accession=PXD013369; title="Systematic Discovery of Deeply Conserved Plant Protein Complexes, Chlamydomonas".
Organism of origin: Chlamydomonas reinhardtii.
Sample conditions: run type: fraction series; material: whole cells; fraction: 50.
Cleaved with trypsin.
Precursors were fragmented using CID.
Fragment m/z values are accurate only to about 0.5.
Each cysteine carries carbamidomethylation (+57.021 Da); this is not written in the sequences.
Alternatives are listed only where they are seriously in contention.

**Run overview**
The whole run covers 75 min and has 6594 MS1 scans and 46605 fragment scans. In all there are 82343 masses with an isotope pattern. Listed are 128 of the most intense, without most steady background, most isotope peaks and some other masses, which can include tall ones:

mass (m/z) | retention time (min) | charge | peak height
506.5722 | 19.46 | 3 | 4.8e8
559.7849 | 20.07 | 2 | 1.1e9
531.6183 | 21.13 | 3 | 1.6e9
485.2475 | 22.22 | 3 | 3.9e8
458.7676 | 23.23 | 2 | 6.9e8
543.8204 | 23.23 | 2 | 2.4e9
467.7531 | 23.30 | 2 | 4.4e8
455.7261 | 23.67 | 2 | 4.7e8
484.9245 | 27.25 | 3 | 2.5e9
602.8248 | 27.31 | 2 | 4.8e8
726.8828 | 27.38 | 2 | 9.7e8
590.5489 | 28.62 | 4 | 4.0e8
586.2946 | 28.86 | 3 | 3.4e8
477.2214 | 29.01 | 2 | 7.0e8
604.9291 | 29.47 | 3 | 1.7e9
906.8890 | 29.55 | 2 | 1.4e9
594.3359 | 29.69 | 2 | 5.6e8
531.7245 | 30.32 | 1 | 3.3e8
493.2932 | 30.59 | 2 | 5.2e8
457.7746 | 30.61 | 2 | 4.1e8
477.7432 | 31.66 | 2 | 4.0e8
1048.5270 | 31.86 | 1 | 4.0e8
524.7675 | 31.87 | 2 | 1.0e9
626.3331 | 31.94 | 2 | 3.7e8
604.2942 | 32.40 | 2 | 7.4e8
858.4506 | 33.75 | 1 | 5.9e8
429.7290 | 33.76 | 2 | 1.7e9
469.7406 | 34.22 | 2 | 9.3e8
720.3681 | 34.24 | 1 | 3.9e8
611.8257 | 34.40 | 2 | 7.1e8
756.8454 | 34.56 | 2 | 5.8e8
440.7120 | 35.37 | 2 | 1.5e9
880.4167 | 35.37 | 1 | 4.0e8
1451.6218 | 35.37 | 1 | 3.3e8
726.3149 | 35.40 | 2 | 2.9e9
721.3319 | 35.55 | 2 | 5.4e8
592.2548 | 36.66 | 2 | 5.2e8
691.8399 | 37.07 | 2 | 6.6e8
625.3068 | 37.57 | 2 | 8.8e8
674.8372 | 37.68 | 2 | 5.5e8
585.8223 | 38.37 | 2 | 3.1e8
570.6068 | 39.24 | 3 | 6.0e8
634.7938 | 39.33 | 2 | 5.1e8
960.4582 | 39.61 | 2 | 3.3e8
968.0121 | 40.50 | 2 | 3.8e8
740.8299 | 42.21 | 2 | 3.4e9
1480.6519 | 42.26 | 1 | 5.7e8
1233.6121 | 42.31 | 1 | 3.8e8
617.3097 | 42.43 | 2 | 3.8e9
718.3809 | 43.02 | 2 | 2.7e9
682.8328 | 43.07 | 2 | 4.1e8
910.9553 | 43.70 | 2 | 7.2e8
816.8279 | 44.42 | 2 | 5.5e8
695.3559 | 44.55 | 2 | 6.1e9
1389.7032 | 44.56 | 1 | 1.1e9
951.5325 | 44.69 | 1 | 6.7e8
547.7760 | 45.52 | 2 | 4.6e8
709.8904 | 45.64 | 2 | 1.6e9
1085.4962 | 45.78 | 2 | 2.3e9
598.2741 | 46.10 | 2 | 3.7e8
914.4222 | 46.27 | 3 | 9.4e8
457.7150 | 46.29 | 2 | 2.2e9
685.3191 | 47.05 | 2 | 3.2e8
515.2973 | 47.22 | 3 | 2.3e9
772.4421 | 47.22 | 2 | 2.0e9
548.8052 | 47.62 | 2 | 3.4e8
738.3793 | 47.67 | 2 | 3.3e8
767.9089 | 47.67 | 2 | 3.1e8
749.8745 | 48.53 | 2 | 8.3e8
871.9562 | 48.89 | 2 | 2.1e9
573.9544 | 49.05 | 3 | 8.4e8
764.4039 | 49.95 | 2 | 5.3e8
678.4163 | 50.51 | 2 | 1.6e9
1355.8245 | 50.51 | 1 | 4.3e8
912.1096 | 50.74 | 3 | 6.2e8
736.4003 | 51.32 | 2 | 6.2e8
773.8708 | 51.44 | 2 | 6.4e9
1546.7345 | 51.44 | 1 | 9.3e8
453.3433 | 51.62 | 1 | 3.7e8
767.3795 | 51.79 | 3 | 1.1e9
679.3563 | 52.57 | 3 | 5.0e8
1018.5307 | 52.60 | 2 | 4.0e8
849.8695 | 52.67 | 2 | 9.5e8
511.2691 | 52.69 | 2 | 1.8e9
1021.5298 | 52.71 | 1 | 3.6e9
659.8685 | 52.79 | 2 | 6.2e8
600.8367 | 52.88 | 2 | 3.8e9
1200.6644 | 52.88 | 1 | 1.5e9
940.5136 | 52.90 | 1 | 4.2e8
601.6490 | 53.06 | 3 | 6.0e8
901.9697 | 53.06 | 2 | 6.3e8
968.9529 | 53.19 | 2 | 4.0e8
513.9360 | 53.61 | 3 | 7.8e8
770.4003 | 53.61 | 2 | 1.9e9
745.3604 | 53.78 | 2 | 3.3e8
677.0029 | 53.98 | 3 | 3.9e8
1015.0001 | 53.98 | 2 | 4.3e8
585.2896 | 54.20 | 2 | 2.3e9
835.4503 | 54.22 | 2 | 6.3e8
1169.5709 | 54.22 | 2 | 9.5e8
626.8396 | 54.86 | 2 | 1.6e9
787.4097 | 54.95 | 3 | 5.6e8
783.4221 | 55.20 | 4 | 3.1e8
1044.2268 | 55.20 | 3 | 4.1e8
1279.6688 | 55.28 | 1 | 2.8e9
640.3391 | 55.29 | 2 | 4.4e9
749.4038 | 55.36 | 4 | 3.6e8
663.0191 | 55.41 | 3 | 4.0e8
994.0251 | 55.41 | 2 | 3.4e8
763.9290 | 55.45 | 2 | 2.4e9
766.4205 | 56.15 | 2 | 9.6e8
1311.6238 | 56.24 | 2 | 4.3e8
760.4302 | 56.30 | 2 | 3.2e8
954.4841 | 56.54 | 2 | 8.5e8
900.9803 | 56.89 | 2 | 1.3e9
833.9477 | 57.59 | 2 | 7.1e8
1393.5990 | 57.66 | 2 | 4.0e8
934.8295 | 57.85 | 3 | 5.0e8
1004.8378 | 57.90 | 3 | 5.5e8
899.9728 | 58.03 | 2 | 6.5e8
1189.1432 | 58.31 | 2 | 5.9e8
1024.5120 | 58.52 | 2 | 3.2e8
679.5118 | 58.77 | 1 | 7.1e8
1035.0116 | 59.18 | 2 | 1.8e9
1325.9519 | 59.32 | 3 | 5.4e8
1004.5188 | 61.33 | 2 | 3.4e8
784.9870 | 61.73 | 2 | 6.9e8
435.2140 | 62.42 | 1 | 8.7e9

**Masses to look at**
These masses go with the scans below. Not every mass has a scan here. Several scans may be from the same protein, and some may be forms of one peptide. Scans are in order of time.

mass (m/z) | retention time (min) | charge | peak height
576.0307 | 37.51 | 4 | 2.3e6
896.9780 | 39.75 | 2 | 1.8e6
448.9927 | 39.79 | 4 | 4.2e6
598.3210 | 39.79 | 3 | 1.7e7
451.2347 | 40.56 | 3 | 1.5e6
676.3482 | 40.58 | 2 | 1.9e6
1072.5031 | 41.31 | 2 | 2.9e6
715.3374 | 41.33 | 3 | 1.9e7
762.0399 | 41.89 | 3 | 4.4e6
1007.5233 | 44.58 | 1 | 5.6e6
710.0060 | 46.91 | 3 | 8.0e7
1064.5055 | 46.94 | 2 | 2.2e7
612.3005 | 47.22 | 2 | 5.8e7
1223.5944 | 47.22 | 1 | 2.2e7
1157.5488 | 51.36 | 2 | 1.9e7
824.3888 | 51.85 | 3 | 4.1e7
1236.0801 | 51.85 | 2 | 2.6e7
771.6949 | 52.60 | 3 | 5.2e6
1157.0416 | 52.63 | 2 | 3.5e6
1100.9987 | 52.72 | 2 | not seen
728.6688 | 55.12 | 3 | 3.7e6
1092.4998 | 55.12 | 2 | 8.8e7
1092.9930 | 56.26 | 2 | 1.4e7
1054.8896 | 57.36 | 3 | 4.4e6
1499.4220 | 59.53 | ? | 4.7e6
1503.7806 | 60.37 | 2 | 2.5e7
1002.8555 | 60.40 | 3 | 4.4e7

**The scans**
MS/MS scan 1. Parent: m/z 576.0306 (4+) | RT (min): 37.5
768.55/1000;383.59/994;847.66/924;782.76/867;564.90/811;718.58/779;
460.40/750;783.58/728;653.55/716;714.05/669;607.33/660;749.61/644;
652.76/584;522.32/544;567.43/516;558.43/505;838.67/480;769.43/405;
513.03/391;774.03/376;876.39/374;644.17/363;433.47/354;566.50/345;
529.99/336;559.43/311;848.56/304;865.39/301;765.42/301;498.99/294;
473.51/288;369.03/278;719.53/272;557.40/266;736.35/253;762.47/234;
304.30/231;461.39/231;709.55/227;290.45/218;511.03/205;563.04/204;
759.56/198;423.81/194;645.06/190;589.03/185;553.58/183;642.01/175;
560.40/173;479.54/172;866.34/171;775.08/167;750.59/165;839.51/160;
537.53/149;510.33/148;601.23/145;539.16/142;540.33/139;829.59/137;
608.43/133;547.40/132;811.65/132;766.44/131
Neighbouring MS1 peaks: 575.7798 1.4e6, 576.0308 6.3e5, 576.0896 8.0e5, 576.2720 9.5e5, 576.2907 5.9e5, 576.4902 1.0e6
Labelled peaks: 304.30 -> b5^2+; 498.99 -> b8^2+; 511.03 -> y9^2+; 563.04 -> b9^2+; 589.03 -> y10^2+; 607.33 -> b5; 608.43 -> b5 iso1; 652.76 -> y11^2+; 718.58 -> y12^2+; 736.35 -> b6; 765.42 -> y6; 766.44 -> y6 iso1; 768.55 -> b13^2+; 782.76 -> y13^2+; 847.66 -> y14^2+; 865.39 -> b7
Interpretation: RGM[+15.9949]VFEEMQRPGTPMYNIK via the M+1 peak
Conf.: firm, 99%
Protein: Elongation factor Tu, chloroplastic (CHLRE_12g516200v5, A8JHX9)

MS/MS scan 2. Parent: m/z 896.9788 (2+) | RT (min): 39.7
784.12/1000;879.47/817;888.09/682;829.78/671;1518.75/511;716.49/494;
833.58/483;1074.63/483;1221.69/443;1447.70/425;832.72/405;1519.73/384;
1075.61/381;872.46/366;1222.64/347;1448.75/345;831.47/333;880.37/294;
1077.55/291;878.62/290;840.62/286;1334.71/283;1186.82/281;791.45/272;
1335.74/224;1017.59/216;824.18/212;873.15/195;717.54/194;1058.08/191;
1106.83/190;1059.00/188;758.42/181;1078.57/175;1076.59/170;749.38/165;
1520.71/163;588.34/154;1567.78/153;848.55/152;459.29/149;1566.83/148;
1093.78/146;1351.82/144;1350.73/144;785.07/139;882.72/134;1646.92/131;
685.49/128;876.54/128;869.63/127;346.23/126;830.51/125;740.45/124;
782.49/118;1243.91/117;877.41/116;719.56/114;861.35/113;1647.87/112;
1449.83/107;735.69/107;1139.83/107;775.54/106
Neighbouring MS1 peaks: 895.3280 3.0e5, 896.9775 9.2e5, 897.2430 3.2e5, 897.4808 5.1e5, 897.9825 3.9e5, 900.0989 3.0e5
Labelled peaks: 346.23 -> y3; 459.29 -> y4; 588.34 -> y5; 716.49 -> y6; 717.54 -> y6 iso1; 740.45 -> y12^2+; 758.42 -> b7-18; 784.12 -> y13^2+; 824.18 -> b14^2+; 831.47 -> y7; 840.62 -> y14^2+; 888.09 -> prec-18^2+; 1017.59 -> y8; 1074.63 -> y9; 1075.61 -> y9 iso1; 1077.55 -> b9; 1078.57 -> b9 iso1; 1221.69 -> y10; 1222.64 -> y10 iso1; 1334.71 -> b11; 1335.74 -> b11 iso1; 1350.73 -> y11; 1351.82 -> y11 iso1; 1447.70 -> b12; 1448.75 -> b12 iso1; 1518.75 -> b13; 1519.73 -> b13 iso1; 1566.83 -> y13; 1567.78 -> y13 iso1; 1646.92 -> b14; 1647.87 -> b14 iso1
Interpretation: ILSEEFGWDKEIAKK
Conf.: firm, 99%
Protein: Elongation factor Tu, chloroplastic (CHLRE_12g516200v5, A8JHX9)

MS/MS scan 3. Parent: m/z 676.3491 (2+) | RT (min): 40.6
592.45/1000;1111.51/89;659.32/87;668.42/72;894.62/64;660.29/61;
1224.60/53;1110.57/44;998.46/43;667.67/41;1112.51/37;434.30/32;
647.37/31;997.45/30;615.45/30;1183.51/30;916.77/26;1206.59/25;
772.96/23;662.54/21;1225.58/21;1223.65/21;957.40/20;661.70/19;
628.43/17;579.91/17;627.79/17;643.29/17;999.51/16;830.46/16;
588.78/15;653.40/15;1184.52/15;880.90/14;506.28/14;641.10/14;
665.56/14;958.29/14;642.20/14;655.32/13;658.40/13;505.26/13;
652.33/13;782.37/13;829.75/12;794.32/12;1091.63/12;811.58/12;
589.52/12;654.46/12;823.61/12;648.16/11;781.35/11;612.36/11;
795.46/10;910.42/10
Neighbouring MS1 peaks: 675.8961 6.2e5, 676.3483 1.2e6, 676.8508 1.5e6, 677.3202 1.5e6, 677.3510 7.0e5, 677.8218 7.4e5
Labelled peaks: 997.45 -> y8; 1110.57 -> y9; 1206.59 -> y10-17; 1223.65 -> y10
Interpretation: KILSEEFGWDK
Conf.: good, 90%
Protein: Elongation factor Tu, chloroplastic (CHLRE_12g516200v5, A8JHX9)

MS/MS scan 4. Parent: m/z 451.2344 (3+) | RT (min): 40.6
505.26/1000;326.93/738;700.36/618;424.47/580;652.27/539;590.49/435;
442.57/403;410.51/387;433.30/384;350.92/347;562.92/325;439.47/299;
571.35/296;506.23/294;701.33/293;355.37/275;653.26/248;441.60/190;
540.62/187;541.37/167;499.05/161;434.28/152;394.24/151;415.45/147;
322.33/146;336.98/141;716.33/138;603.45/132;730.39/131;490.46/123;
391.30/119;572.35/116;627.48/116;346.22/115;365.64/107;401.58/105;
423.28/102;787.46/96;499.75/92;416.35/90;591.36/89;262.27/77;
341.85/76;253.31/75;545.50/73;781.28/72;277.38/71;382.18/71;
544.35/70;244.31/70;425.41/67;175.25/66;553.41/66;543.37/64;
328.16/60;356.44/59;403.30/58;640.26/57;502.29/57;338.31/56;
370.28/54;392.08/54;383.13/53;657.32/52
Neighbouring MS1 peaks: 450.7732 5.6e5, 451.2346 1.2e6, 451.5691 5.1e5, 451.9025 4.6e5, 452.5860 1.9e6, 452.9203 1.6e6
Labelled peaks: 253.31 -> y4^2+; 262.27 -> y2; 326.93 -> y5^2+; 338.31 -> b3-17; 350.92 -> b6^2+; 355.37 -> b3; 356.44 -> b3 iso1; 382.18 -> y6-18^2+; 391.30 -> y6^2+; 415.45 -> b7-18^2+; 424.47 -> b7^2+; 505.26 -> y4; 506.23 -> y4 iso1; 553.41 -> b5-18; 571.35 -> b5; 572.35 -> b5 iso1; 603.45 -> b10^2+ or y10-18^2+; 652.27 -> y5; 653.26 -> y5 iso1; 700.36 -> b6; 701.33 -> b6 iso1; 781.28 -> y6
Interpretation: KILSEEFGWDK
Conf.: firm, 99%
Protein: Elongation factor Tu, chloroplastic (CHLRE_12g516200v5, A8JHX9)

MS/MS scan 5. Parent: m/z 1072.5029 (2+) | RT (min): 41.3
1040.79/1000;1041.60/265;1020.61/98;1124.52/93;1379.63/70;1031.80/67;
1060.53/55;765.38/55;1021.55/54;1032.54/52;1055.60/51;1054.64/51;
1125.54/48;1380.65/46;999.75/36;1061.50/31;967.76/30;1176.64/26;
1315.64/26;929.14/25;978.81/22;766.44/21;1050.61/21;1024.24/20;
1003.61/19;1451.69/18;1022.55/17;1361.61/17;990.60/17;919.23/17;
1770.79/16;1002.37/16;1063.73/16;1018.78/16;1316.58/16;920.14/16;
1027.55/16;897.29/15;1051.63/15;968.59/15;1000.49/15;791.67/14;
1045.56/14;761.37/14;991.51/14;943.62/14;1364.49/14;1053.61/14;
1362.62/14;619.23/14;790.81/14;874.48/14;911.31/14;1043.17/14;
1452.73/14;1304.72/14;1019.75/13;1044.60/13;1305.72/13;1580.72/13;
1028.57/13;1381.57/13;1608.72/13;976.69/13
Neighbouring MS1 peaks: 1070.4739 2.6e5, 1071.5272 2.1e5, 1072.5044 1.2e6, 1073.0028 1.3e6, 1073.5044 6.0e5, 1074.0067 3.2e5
Labelled peaks: 765.38 -> y6; 766.44 -> y6 iso1; 929.14 -> y15^2+; 1020.61 -> y9; 1021.55 -> y9 iso1; 1124.52 -> b9; 1125.54 -> b9 iso1; 1176.64 -> y10; 1379.63 -> b12; 1380.65 -> b12 iso1
Interpretation: GMVFEEM[+15.9949]QRPGTPMYNIK
Conf.: firm, 99%
Protein: Elongation factor Tu, chloroplastic (CHLRE_12g516200v5, A8JHX9)

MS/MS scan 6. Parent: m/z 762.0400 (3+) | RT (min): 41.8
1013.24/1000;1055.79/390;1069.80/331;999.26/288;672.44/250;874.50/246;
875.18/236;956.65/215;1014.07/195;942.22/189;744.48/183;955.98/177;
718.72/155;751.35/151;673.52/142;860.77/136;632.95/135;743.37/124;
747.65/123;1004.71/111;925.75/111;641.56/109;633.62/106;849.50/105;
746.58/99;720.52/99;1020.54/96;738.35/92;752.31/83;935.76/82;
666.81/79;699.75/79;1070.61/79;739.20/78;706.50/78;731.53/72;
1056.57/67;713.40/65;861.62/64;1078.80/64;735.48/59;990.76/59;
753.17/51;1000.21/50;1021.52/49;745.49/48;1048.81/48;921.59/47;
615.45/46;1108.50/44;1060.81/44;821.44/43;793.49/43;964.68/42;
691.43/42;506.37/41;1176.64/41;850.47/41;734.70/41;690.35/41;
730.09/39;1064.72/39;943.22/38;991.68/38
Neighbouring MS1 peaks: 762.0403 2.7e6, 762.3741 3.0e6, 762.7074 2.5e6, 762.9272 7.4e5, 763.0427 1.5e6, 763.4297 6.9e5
Labelled peaks: 632.95 -> b10^2+; 672.44 -> b11-18^2+; 718.72 -> y12^2+; 720.52 -> b6; 751.35 -> b13-18^2+; 849.50 -> b7 or y7-17; 874.50 -> b15^2+; 955.98 -> b16^2+; 1013.24 -> b17^2+; 1020.54 -> y9; 1021.52 -> y9 iso1; 1055.79 -> y18-18^2+; 1064.72 -> y18^2+; 1069.80 -> b18^2+; 1108.50 -> b9; 1176.64 -> y10
Interpretation: RGMVFEEMQRPGTPMYNIK
Conf.: firm, 99%
Protein: Elongation factor Tu, chloroplastic (CHLRE_12g516200v5, A8JHX9)

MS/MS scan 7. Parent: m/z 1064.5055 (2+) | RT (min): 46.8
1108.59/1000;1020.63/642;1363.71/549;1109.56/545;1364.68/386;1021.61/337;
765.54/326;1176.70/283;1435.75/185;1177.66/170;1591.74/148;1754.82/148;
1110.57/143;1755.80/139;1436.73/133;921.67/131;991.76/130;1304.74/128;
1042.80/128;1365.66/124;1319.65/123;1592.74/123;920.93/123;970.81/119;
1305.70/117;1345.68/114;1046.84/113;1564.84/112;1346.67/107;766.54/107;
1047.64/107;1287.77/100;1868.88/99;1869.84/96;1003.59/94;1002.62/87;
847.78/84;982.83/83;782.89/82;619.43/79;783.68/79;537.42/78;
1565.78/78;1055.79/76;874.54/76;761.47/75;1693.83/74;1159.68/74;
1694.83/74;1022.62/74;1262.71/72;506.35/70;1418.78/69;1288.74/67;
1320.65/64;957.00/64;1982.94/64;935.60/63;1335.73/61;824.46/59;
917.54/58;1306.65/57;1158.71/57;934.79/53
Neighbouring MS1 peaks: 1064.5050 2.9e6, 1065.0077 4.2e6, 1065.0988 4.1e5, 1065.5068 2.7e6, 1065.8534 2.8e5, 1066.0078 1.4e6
Compared with scan 5, the neutral mass is about 15.99 Da lighter. Shared peaks include that scan's y6, y9 and y10. Shifted by that mass, divided by the ion's charge: scan 5's b9 to 1108.59, b12 to 1363.71, y15^2+ to 920.93.
Labelled peaks: 537.42 -> y4; 765.54 -> y6; 766.54 -> y6 iso1; 782.89 -> y13^2+; 824.46 -> b7; 847.78 -> y14^2+; 920.93 -> y15^2+; 970.81 -> y16^2+; 991.76 -> b17^2+; 1002.62 -> y9-18; 1003.59 -> y9-17; 1020.63 -> y9; 1021.61 -> y9 iso1; 1055.79 -> prec-18^2+; 1108.59 -> b9; 1109.56 -> b9 iso1; 1158.71 -> y10-18; 1159.68 -> y10-17; 1176.70 -> y10; 1177.66 -> y10 iso1; 1262.71 -> b11; 1287.77 -> y11-17; 1288.74 -> y11-17 iso1; 1304.74 -> y11; 1305.70 -> y11 iso1; 1335.73 -> a12; 1345.68 -> b12-18; 1363.71 -> b12; 1364.68 -> b12 iso1; 1418.78 -> y12-17; 1435.75 -> y12; 1436.73 -> y12 iso1; 1564.84 -> y13; 1565.78 -> y13 iso1; 1591.74 -> b14; 1592.74 -> b14 iso1; 1693.83 -> y14; 1694.83 -> y14 iso1; 1754.82 -> b15; 1755.80 -> b15 iso1; 1868.88 -> b16; 1869.84 -> b16 iso1
Interpretation: GMVFEEMQRPGTPMYNIK
Conf.: firm, 99%
Protein: Elongation factor Tu, chloroplastic (CHLRE_12g516200v5, A8JHX9)

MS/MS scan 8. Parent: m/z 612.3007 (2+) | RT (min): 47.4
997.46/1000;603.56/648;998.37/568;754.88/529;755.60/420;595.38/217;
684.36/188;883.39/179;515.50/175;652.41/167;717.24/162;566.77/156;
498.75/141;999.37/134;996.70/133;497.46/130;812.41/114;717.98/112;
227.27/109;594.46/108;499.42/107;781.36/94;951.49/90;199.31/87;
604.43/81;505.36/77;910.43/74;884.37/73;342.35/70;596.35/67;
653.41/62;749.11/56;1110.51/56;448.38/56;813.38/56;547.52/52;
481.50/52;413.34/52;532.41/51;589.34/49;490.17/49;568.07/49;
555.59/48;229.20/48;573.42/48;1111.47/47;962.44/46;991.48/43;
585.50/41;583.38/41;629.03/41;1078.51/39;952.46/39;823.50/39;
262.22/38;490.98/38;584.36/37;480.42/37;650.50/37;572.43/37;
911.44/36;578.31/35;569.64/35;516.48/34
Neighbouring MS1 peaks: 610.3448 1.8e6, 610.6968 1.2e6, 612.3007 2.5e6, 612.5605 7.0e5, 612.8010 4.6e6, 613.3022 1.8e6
Compared with scan 4, the neutral mass is about 128.09 Da lighter. Shared peaks include that scan's y2, y4, y5 and y6. Shifted by that mass: that scan's b3 to 227.27 (b2 here), b6 to 572.43 (b5 here).
Labelled peaks: 199.31 -> a2; 227.27 -> b2; 262.22 -> y2; 448.38 -> y3; 499.42 -> y8^2+; 505.36 -> y4; 572.43 -> b5; 603.56 -> prec-18^2+; 652.41 -> y5; 653.41 -> y5 iso1; 781.36 -> y6; 910.43 -> y7; 911.44 -> y7 iso1; 962.44 -> b8; 997.46 -> y8; 998.37 -> y8 iso1; 1110.51 -> y9; 1111.47 -> y9 iso1
Interpretation: ILSEEFGWDK
Conf.: firm, 99%
Protein: Elongation factor Tu, chloroplastic (CHLRE_12g516200v5, A8JHX9)

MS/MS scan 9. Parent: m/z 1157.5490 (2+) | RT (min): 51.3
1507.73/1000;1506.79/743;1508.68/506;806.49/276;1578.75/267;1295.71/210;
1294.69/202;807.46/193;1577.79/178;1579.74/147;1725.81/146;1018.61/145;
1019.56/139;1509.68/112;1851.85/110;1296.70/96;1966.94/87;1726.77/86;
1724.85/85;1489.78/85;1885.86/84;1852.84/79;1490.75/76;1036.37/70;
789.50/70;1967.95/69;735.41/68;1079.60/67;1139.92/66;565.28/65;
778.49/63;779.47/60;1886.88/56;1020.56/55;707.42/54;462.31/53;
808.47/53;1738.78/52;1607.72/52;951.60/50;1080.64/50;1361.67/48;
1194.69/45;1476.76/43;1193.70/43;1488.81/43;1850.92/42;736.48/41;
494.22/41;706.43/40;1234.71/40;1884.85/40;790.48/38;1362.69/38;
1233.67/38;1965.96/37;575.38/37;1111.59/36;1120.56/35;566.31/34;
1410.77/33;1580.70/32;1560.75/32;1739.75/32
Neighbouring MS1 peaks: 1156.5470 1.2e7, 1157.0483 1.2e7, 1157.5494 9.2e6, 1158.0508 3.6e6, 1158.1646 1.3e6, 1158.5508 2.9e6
Labelled peaks: 462.31 -> y4; 575.38 -> y5; 706.43 -> y6; 707.42 -> a5; 735.41 -> b5; 736.48 -> b5 iso1; 778.49 -> a6; 789.50 -> b6-17; 790.48 -> b6-17 iso1; 806.49 -> b6; 951.60 -> y8; 1018.61 -> b8; 1079.60 -> y10; 1080.64 -> y10 iso1; 1194.69 -> y11; 1234.71 -> b10; 1295.71 -> y12; 1296.70 -> y12 iso1; 1362.69 -> b12; 1410.77 -> y13; 1476.76 -> b13; 1489.78 -> y14-18; 1507.73 -> y14; 1508.68 -> y14 iso1; 1560.75 -> y15-18; 1578.75 -> y15; 1579.74 -> y15 iso1; 1607.72 -> b14; 1725.81 -> y16; 1726.77 -> y16 iso1; 1738.78 -> b15; 1739.75 -> b15 iso1; 1851.85 -> b16; 1852.84 -> b16 iso1; 1885.86 -> y17; 1886.88 -> y17 iso1; 1966.94 -> b17; 1967.95 -> b17 iso1
Interpretation: KIWCFAPDTN[+0.9840]GANMMIDVTK via the M+1 peak
Conf.: good, 85%
Lower-ranked matches: another sequence or form [speculative, 15%]
Protein: Elongation factor Tu, chloroplastic (CHLRE_12g516200v5, A8JHX9)

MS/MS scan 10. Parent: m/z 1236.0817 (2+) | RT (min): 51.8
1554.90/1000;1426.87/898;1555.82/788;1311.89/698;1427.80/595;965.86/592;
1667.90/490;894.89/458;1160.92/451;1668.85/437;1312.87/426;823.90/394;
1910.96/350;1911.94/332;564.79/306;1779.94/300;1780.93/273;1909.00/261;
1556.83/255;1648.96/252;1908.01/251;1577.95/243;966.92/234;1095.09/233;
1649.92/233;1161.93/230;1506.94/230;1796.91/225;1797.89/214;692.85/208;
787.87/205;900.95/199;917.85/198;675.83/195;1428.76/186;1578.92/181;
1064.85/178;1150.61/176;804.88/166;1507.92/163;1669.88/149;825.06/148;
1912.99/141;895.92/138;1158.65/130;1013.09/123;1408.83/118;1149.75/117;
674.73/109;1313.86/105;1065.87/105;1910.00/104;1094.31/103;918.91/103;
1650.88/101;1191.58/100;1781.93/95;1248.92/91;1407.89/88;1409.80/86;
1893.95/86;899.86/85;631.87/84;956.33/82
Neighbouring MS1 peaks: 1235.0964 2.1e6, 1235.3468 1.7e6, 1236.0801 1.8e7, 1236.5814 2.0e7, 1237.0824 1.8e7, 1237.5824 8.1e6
Labelled peaks: 917.85 -> b8; 918.91 -> b8 iso1; 956.33 -> y16^2+; 965.86 -> y8; 966.92 -> y8 iso1; 1064.85 -> y9; 1065.87 -> y9 iso1; 1094.31 -> y18^2+; 1160.92 -> b10; 1161.93 -> b10 iso1; 1311.89 -> y11; 1312.87 -> y11 iso1; 1407.89 -> b12; 1408.83 -> y12-18; 1409.80 -> y12-18 iso1; 1426.87 -> y12; 1427.80 -> y12 iso1; 1506.94 -> b13; 1507.92 -> b13 iso1; 1554.90 -> y13; 1555.82 -> y13 iso1; 1577.95 -> b14; 1578.92 -> b14 iso1; 1648.96 -> b15; 1649.92 -> b15 iso1; 1667.90 -> y14; 1668.85 -> y14 iso1; 1779.94 -> b16; 1780.93 -> b16 iso1; 1796.91 -> y15; 1797.89 -> y15 iso1; 1893.95 -> y16-17; 1908.01 -> b17; 1909.00 -> b17 iso1; 1910.96 -> y16; 1911.94 -> y16 iso1
Interpretation: GVQYLNEIKDSCVAAMQWACK
Conf.: firm, 99%
Protein: Elongation factor Tu, chloroplastic (CHLRE_12g516200v5, A8JHX9)

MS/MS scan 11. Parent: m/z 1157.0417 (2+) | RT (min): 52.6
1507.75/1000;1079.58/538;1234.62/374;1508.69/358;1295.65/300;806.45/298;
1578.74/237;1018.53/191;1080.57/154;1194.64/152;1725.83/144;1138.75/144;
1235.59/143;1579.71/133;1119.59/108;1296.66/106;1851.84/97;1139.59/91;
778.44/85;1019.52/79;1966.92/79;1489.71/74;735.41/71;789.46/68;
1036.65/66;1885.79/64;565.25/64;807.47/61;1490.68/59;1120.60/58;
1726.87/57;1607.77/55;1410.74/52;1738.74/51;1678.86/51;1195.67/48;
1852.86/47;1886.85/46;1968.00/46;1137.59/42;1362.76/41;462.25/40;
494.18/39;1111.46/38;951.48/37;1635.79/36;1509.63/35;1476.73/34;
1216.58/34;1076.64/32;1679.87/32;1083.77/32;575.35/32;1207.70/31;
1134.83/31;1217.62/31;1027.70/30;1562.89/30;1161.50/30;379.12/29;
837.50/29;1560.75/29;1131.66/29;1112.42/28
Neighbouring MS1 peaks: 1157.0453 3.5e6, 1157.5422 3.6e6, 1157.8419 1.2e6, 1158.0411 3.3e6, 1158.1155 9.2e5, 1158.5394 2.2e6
Labelled peaks: 462.25 -> y4; 575.35 -> y5; 735.41 -> b5; 778.44 -> a6; 789.46 -> b6-17; 806.45 -> b6; 807.47 -> b6 iso1; 837.50 -> y7; 951.48 -> y8; 1018.53 -> b8; 1019.52 -> b8 iso1; 1036.65 -> y18^2+; 1079.58 -> y10; 1080.57 -> y10 iso1; 1119.59 -> b9; 1120.60 -> b9 iso1; 1194.64 -> y11; 1195.67 -> y11 iso1; 1216.58 -> b10-18; 1234.62 -> b10; 1235.59 -> b10 iso1; 1295.65 -> y12; 1296.66 -> y12 iso1; 1362.76 -> b12; 1410.74 -> y13; 1476.73 -> b13; 1489.71 -> y14-18; 1507.75 -> y14; 1508.69 -> y14 iso1; 1560.75 -> y15-18; 1578.74 -> y15; 1579.71 -> y15 iso1; 1607.77 -> b14; 1725.83 -> y16; 1726.87 -> y16 iso1; 1738.74 -> b15; 1851.84 -> b16; 1852.86 -> b16 iso1; 1885.79 -> y17; 1886.85 -> y17 iso1; 1966.92 -> b17; 1968.00 -> b17 iso1
Interpretation: KIWCFAPDTN[+0.9840]GANMMIDVTK
Conf.: firm, 99%
Protein: Elongation factor Tu, chloroplastic (CHLRE_12g516200v5, A8JHX9)

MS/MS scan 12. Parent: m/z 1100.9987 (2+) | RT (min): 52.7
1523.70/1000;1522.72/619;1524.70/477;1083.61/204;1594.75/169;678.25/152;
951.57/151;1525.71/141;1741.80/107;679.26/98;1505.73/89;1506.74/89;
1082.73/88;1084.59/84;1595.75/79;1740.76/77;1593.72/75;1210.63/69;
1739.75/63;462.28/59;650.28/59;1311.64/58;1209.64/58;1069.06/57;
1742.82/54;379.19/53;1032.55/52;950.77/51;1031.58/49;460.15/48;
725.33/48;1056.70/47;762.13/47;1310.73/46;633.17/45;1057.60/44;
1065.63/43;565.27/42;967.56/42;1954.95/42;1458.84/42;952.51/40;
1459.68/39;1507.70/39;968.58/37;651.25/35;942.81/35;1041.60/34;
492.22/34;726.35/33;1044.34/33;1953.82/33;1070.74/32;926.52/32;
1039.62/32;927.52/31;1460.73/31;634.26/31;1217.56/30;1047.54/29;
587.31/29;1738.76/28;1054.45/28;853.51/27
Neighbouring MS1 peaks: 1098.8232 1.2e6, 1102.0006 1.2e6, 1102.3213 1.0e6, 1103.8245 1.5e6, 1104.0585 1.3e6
Against scan 11, the neutral mass is about 112.09 Da lighter. The peaks in common include that scan's y4. Moved by the same mass: that scan's b16 to 1739.75 (b15 here), y10 to 967.56 (y8 here).
Labelled peaks: 460.15 -> b3; 462.28 -> y4; 650.28 -> a5; 678.25 -> b5; 853.51 -> y7; 951.57 -> y17^2+; 967.56 -> y8; 1210.63 -> y11; 1217.56 -> b11-17; 1311.64 -> y12; 1505.73 -> y14-18; 1506.74 -> y14-18 iso1; 1523.70 -> y14; 1524.70 -> y14 iso1; 1594.75 -> y15; 1595.75 -> y15 iso1; 1739.75 -> b15; 1740.76 -> b15 iso1; 1741.80 -> y16; 1742.82 -> y16 iso1; 1953.82 -> b17; 1954.95 -> b17 iso1
Interpretation: IWCFAPDTN[+0.9840]GANM[+15.9949]MIDVTK
Conf.: tentative, 55%
Lower-ranked matches: IWCFAPDTNGANMM[+15.9949]IDVTK via the M+1 peak [speculative, 15%]; IWCFAPDTNGAN[+0.9840]M[+15.9949]MIDVTK [speculative, 10%]; IWCFAPDTNGANM[+15.9949]MIDVTK via the M+1 peak [speculative, 10%]
Protein: Elongation factor Tu, chloroplastic (CHLRE_12g516200v5, A8JHX9)

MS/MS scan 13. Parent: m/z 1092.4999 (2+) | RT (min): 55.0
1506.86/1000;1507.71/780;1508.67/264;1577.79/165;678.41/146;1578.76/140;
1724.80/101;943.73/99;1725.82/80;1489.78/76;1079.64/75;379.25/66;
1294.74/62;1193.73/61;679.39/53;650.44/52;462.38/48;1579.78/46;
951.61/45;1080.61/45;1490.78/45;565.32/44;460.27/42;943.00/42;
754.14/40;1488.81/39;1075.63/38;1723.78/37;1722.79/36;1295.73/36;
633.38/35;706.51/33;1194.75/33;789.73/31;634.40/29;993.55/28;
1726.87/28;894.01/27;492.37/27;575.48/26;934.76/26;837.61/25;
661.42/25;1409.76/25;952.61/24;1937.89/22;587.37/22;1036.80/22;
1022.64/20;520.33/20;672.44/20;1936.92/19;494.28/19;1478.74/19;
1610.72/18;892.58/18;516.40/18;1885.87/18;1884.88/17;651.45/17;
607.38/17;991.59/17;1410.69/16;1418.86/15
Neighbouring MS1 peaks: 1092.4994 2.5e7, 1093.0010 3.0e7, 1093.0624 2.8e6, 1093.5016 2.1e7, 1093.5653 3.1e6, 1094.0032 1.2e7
Compared with scan 11, the neutral mass is about 129.08 Da lighter. Recurring here: that scan's y4, y5, y7, y8 and y10. Moved by the same mass: that scan's b14 to 1478.74 (b13 here), b16 to 1722.79 (b15 here).
Labelled peaks: 460.27 -> b3; 462.38 -> y4; 575.48 -> y5; 607.38 -> b4; 650.44 -> a5; 661.42 -> b5-17; 678.41 -> b5; 679.39 -> b5 iso1; 706.51 -> y6; 754.14 -> y14^2+; 837.61 -> y7; 943.00 -> y17^2+; 951.61 -> y8; 952.61 -> y8 iso1; 991.59 -> b8; 1022.64 -> y9; 1079.64 -> y10; 1080.61 -> y10 iso1; 1193.73 -> y11; 1194.75 -> y11 iso1; 1294.74 -> y12; 1295.73 -> y12 iso1; 1409.76 -> y13; 1410.69 -> y13 iso1; 1478.74 -> b13; 1488.81 -> y14-18; 1489.78 -> y14-17; 1490.78 -> y14-17 iso1; 1506.86 -> y14; 1507.71 -> y14 iso1; 1577.79 -> y15; 1578.76 -> y15 iso1; 1722.79 -> b15; 1723.78 -> b15 iso1; 1724.80 -> y16; 1725.82 -> y16 iso1; 1936.92 -> b17; 1937.89 -> b17 iso1
Interpretation: IWCFAPDTNGANMMIDVTK
Conf.: firm, 99%
Protein: Elongation factor Tu, chloroplastic (CHLRE_12g516200v5, A8JHX9)

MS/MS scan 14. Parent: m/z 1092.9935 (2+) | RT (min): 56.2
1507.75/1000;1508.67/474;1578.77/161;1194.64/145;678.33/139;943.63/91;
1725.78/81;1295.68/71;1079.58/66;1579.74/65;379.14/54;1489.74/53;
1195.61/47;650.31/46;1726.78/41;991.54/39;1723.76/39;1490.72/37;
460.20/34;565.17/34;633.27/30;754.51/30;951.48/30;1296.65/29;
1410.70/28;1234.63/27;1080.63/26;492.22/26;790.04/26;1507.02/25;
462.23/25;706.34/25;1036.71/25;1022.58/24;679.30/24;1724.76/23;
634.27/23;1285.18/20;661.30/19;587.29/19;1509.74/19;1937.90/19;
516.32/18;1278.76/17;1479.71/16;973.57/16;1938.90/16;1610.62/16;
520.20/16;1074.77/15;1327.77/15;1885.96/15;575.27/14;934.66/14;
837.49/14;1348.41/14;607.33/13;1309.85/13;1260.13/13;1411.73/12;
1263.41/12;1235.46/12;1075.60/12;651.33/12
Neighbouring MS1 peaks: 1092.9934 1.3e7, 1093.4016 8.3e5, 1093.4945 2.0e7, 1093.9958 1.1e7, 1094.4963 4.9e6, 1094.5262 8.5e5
Compared with scan 13, this peptide measures about 0.99 Da heavier. The peaks in common include scan 13's b8, y4, y6, y7, y8, y9, y10 and y14^2+.
Labelled peaks: 460.20 -> b3; 462.23 -> y4; 607.33 -> b4; 650.31 -> a5; 678.33 -> b5; 679.30 -> b5 iso1; 706.34 -> y6; 754.51 -> y14^2+; 790.04 -> y15^2+; 837.49 -> y7; 943.63 -> y17^2+; 951.48 -> y8; 991.54 -> b8; 1022.58 -> y9; 1036.71 -> y18^2+; 1079.58 -> y10; 1080.63 -> y10 iso1; 1194.64 -> y11; 1195.61 -> y11 iso1; 1234.63 -> b11; 1235.46 -> b11 iso1; 1295.68 -> y12; 1296.65 -> y12 iso1; 1410.70 -> y13; 1411.73 -> y13 iso1; 1489.74 -> y14-18; 1507.75 -> y14; 1508.67 -> y14 iso1; 1578.77 -> y15; 1579.74 -> y15 iso1; 1723.76 -> b15; 1724.76 -> b15 iso1; 1725.78 -> y16; 1726.78 -> y16 iso1; 1937.90 -> b17; 1938.90 -> b17 iso1
Interpretation: IWCFAPDTN[+0.9840]GANMMIDVTK
Conf.: firm, 98%
Protein: Elongation factor Tu, chloroplastic (CHLRE_12g516200v5, A8JHX9)

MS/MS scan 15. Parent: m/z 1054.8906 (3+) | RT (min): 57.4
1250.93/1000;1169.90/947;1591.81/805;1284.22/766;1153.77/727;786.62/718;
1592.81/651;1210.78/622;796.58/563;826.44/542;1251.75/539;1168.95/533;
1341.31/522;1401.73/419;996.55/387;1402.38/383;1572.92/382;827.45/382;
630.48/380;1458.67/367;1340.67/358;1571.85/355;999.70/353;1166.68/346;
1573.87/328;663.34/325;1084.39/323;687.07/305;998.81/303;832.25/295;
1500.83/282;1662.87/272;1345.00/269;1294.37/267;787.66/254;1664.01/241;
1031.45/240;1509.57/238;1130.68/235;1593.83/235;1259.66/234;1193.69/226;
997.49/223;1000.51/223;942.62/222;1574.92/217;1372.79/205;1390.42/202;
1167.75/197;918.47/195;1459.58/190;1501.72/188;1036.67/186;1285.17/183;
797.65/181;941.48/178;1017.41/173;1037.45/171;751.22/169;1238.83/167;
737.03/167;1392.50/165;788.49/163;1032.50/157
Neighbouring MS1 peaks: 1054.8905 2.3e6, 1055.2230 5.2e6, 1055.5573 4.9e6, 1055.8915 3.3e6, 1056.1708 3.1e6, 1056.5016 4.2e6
Labelled peaks: 630.48 -> b10^2+; 663.34 -> y6; 687.07 -> b11^2+; 751.22 -> b12^2+; 786.62 -> b13^2+; 796.58 -> y15^2+; 826.44 -> y7; 832.25 -> y16^2+; 918.47 -> b7; 996.55 -> y9; 997.49 -> y9 iso1; 1017.41 -> y19^2+; 1031.45 -> b8; 1032.50 -> b8 iso1; 1084.39 -> b19^2+; 1130.68 -> b9; 1166.68 -> y11; 1167.75 -> y11 iso1; 1168.95 -> b21^2+; 1250.93 -> b22^2+; 1259.66 -> b10; 1294.37 -> b23^2+; 1345.00 -> b24^2+; 1372.79 -> b11; 1458.67 -> b26^2+; 1500.83 -> b12; 1501.72 -> b12 iso1; 1571.85 -> b13; 1572.92 -> b13 iso1; 1591.81 -> y15; 1592.81 -> y15 iso1; 1662.87 -> y16; 1664.01 -> y16 iso1
Interpretation: RLCEPVYLVEIQAPEQALGGIYSTLNTK
Conf.: firm, 99%
Protein: Elongation factor Tu, chloroplastic (CHLRE_12g516200v5, A8JHX9)

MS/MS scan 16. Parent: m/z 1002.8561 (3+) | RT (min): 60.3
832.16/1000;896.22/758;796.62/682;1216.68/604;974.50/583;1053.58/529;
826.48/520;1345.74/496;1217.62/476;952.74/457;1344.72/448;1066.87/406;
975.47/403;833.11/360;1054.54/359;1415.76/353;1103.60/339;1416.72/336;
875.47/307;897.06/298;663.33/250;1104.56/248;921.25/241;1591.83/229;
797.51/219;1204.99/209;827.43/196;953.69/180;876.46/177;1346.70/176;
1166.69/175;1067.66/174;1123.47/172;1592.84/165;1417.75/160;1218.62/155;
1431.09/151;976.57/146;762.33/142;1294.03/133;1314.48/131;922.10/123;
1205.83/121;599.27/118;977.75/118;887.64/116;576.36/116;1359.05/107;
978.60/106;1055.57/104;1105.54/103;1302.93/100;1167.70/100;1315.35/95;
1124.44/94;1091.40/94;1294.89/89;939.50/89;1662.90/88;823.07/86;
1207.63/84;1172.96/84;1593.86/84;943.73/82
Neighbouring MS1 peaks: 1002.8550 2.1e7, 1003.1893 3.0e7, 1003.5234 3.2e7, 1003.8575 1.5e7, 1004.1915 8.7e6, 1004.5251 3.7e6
Relative to scan 15, this peptide measures about 156.10 Da lighter. Recurring here: scan 15's y6, y7, y11, y15, y15^2+, y16 and y16^2+. Moved by the same mass: that scan's b7 to 762.33 (b6 here), b8 to 875.47 (b7 here), b9 to 974.50 (b8 here), b10 to 1103.60 (b9 here), b11 to 1216.68 (b10 here).
Labelled peaks: 576.36 -> y5; 599.27 -> b5; 663.33 -> y6; 762.33 -> b6; 796.62 -> y15^2+; 823.07 -> y16-18^2+; 826.48 -> y7; 827.43 -> y7 iso1; 832.16 -> y16^2+; 875.47 -> b7; 876.46 -> b7 iso1; 896.22 -> y17^2+; 921.25 -> b16^2+; 939.50 -> y8; 943.73 -> y18-18^2+; 952.74 -> y18^2+; 974.50 -> b8; 975.47 -> b8 iso1; 1053.58 -> y10; 1054.54 -> y10 iso1; 1066.87 -> y20^2+; 1091.40 -> b20^2+; 1103.60 -> b9; 1104.56 -> b9 iso1; 1123.47 -> y21^2+; 1166.69 -> y11; 1167.70 -> y11 iso1; 1172.96 -> b21^2+; 1204.99 -> y22^2+; 1216.68 -> b10; 1217.62 -> b10 iso1; 1302.93 -> y24^2+; 1344.72 -> b11; 1415.76 -> b12; 1416.72 -> b12 iso1; 1431.09 -> b26^2+; 1591.83 -> y15; 1592.84 -> y15 iso1; 1662.90 -> y16
Interpretation: LCEPVYLVEIQAPEQALGGIYSTLNTK
Conf.: firm, 99%
Protein: Elongation factor Tu, chloroplastic (CHLRE_12g516200v5, A8JHX9)

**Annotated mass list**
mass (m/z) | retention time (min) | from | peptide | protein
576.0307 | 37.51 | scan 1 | RGM[+15.9949]VFEEMQRPGTPMYNIK via the M+1 peak | Elongation factor Tu, chloroplastic (A8JHX9)
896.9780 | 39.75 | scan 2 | ILSEEFGWDKEIAKK | Elongation factor Tu, chloroplastic (A8JHX9)
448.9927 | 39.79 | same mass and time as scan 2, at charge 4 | ILSEEFGWDKEIAKK | Elongation factor Tu, chloroplastic (A8JHX9)
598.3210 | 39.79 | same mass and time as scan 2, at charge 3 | ILSEEFGWDKEIAKK | Elongation factor Tu, chloroplastic (A8JHX9)
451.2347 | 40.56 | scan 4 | KILSEEFGWDK | Elongation factor Tu, chloroplastic (A8JHX9)
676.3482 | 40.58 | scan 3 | KILSEEFGWDK | Elongation factor Tu, chloroplastic (A8JHX9)
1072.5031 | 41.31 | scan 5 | GMVFEEM[+15.9949]QRPGTPMYNIK | Elongation factor Tu, chloroplastic (A8JHX9)
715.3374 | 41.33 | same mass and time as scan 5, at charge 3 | GMVFEEM[+15.9949]QRPGTPMYNIK | Elongation factor Tu, chloroplastic (A8JHX9)
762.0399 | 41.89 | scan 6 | RGMVFEEMQRPGTPMYNIK | Elongation factor Tu, chloroplastic (A8JHX9)
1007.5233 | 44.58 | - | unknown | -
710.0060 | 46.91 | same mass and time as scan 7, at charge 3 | GMVFEEMQRPGTPMYNIK | Elongation factor Tu, chloroplastic (A8JHX9)
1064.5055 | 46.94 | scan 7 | GMVFEEMQRPGTPMYNIK | Elongation factor Tu, chloroplastic (A8JHX9)
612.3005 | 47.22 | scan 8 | ILSEEFGWDK | Elongation factor Tu, chloroplastic (A8JHX9)
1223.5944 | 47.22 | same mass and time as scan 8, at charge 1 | ILSEEFGWDK | Elongation factor Tu, chloroplastic (A8JHX9)
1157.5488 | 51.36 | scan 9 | KIWCFAPDTN[+0.9840]GANMMIDVTK via the M+1 peak | Elongation factor Tu, chloroplastic (A8JHX9)
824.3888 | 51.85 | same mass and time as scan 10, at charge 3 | GVQYLNEIKDSCVAAMQWACK | Elongation factor Tu, chloroplastic (A8JHX9)
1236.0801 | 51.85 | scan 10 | GVQYLNEIKDSCVAAMQWACK | Elongation factor Tu, chloroplastic (A8JHX9)
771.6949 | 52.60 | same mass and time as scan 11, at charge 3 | KIWCFAPDTN[+0.9840]GANMMIDVTK | Elongation factor Tu, chloroplastic (A8JHX9)
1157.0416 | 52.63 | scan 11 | KIWCFAPDTN[+0.9840]GANMMIDVTK | Elongation factor Tu, chloroplastic (A8JHX9)
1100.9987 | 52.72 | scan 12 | IWCFAPDTN[+0.9840]GANM[+15.9949]MIDVTK (modification uncertain) | Elongation factor Tu, chloroplastic (A8JHX9)
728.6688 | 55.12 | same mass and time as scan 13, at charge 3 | IWCFAPDTNGANMMIDVTK | Elongation factor Tu, chloroplastic (A8JHX9)
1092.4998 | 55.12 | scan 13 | IWCFAPDTNGANMMIDVTK | Elongation factor Tu, chloroplastic (A8JHX9)
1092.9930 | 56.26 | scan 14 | IWCFAPDTN[+0.9840]GANMMIDVTK | Elongation factor Tu, chloroplastic (A8JHX9)
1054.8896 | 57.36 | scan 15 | RLCEPVYLVEIQAPEQALGGIYSTLNTK | Elongation factor Tu, chloroplastic (A8JHX9)
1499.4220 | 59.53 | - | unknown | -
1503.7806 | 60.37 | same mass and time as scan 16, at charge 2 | LCEPVYLVEIQAPEQALGGIYSTLNTK | Elongation factor Tu, chloroplastic (A8JHX9)
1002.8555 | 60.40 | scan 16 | LCEPVYLVEIQAPEQALGGIYSTLNTK | Elongation factor Tu, chloroplastic (A8JHX9)

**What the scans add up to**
- Scans 1, 2, 3, 4, 5, 6, 7, 8, 9, 10, 11, 12, 13, 14, 15 and 16: 10 peptides of Elongation factor Tu, chloroplastic (CHLRE_12g516200v5, A8JHX9). These scans cover residues 620-675 and 726-772 of its 845 residues.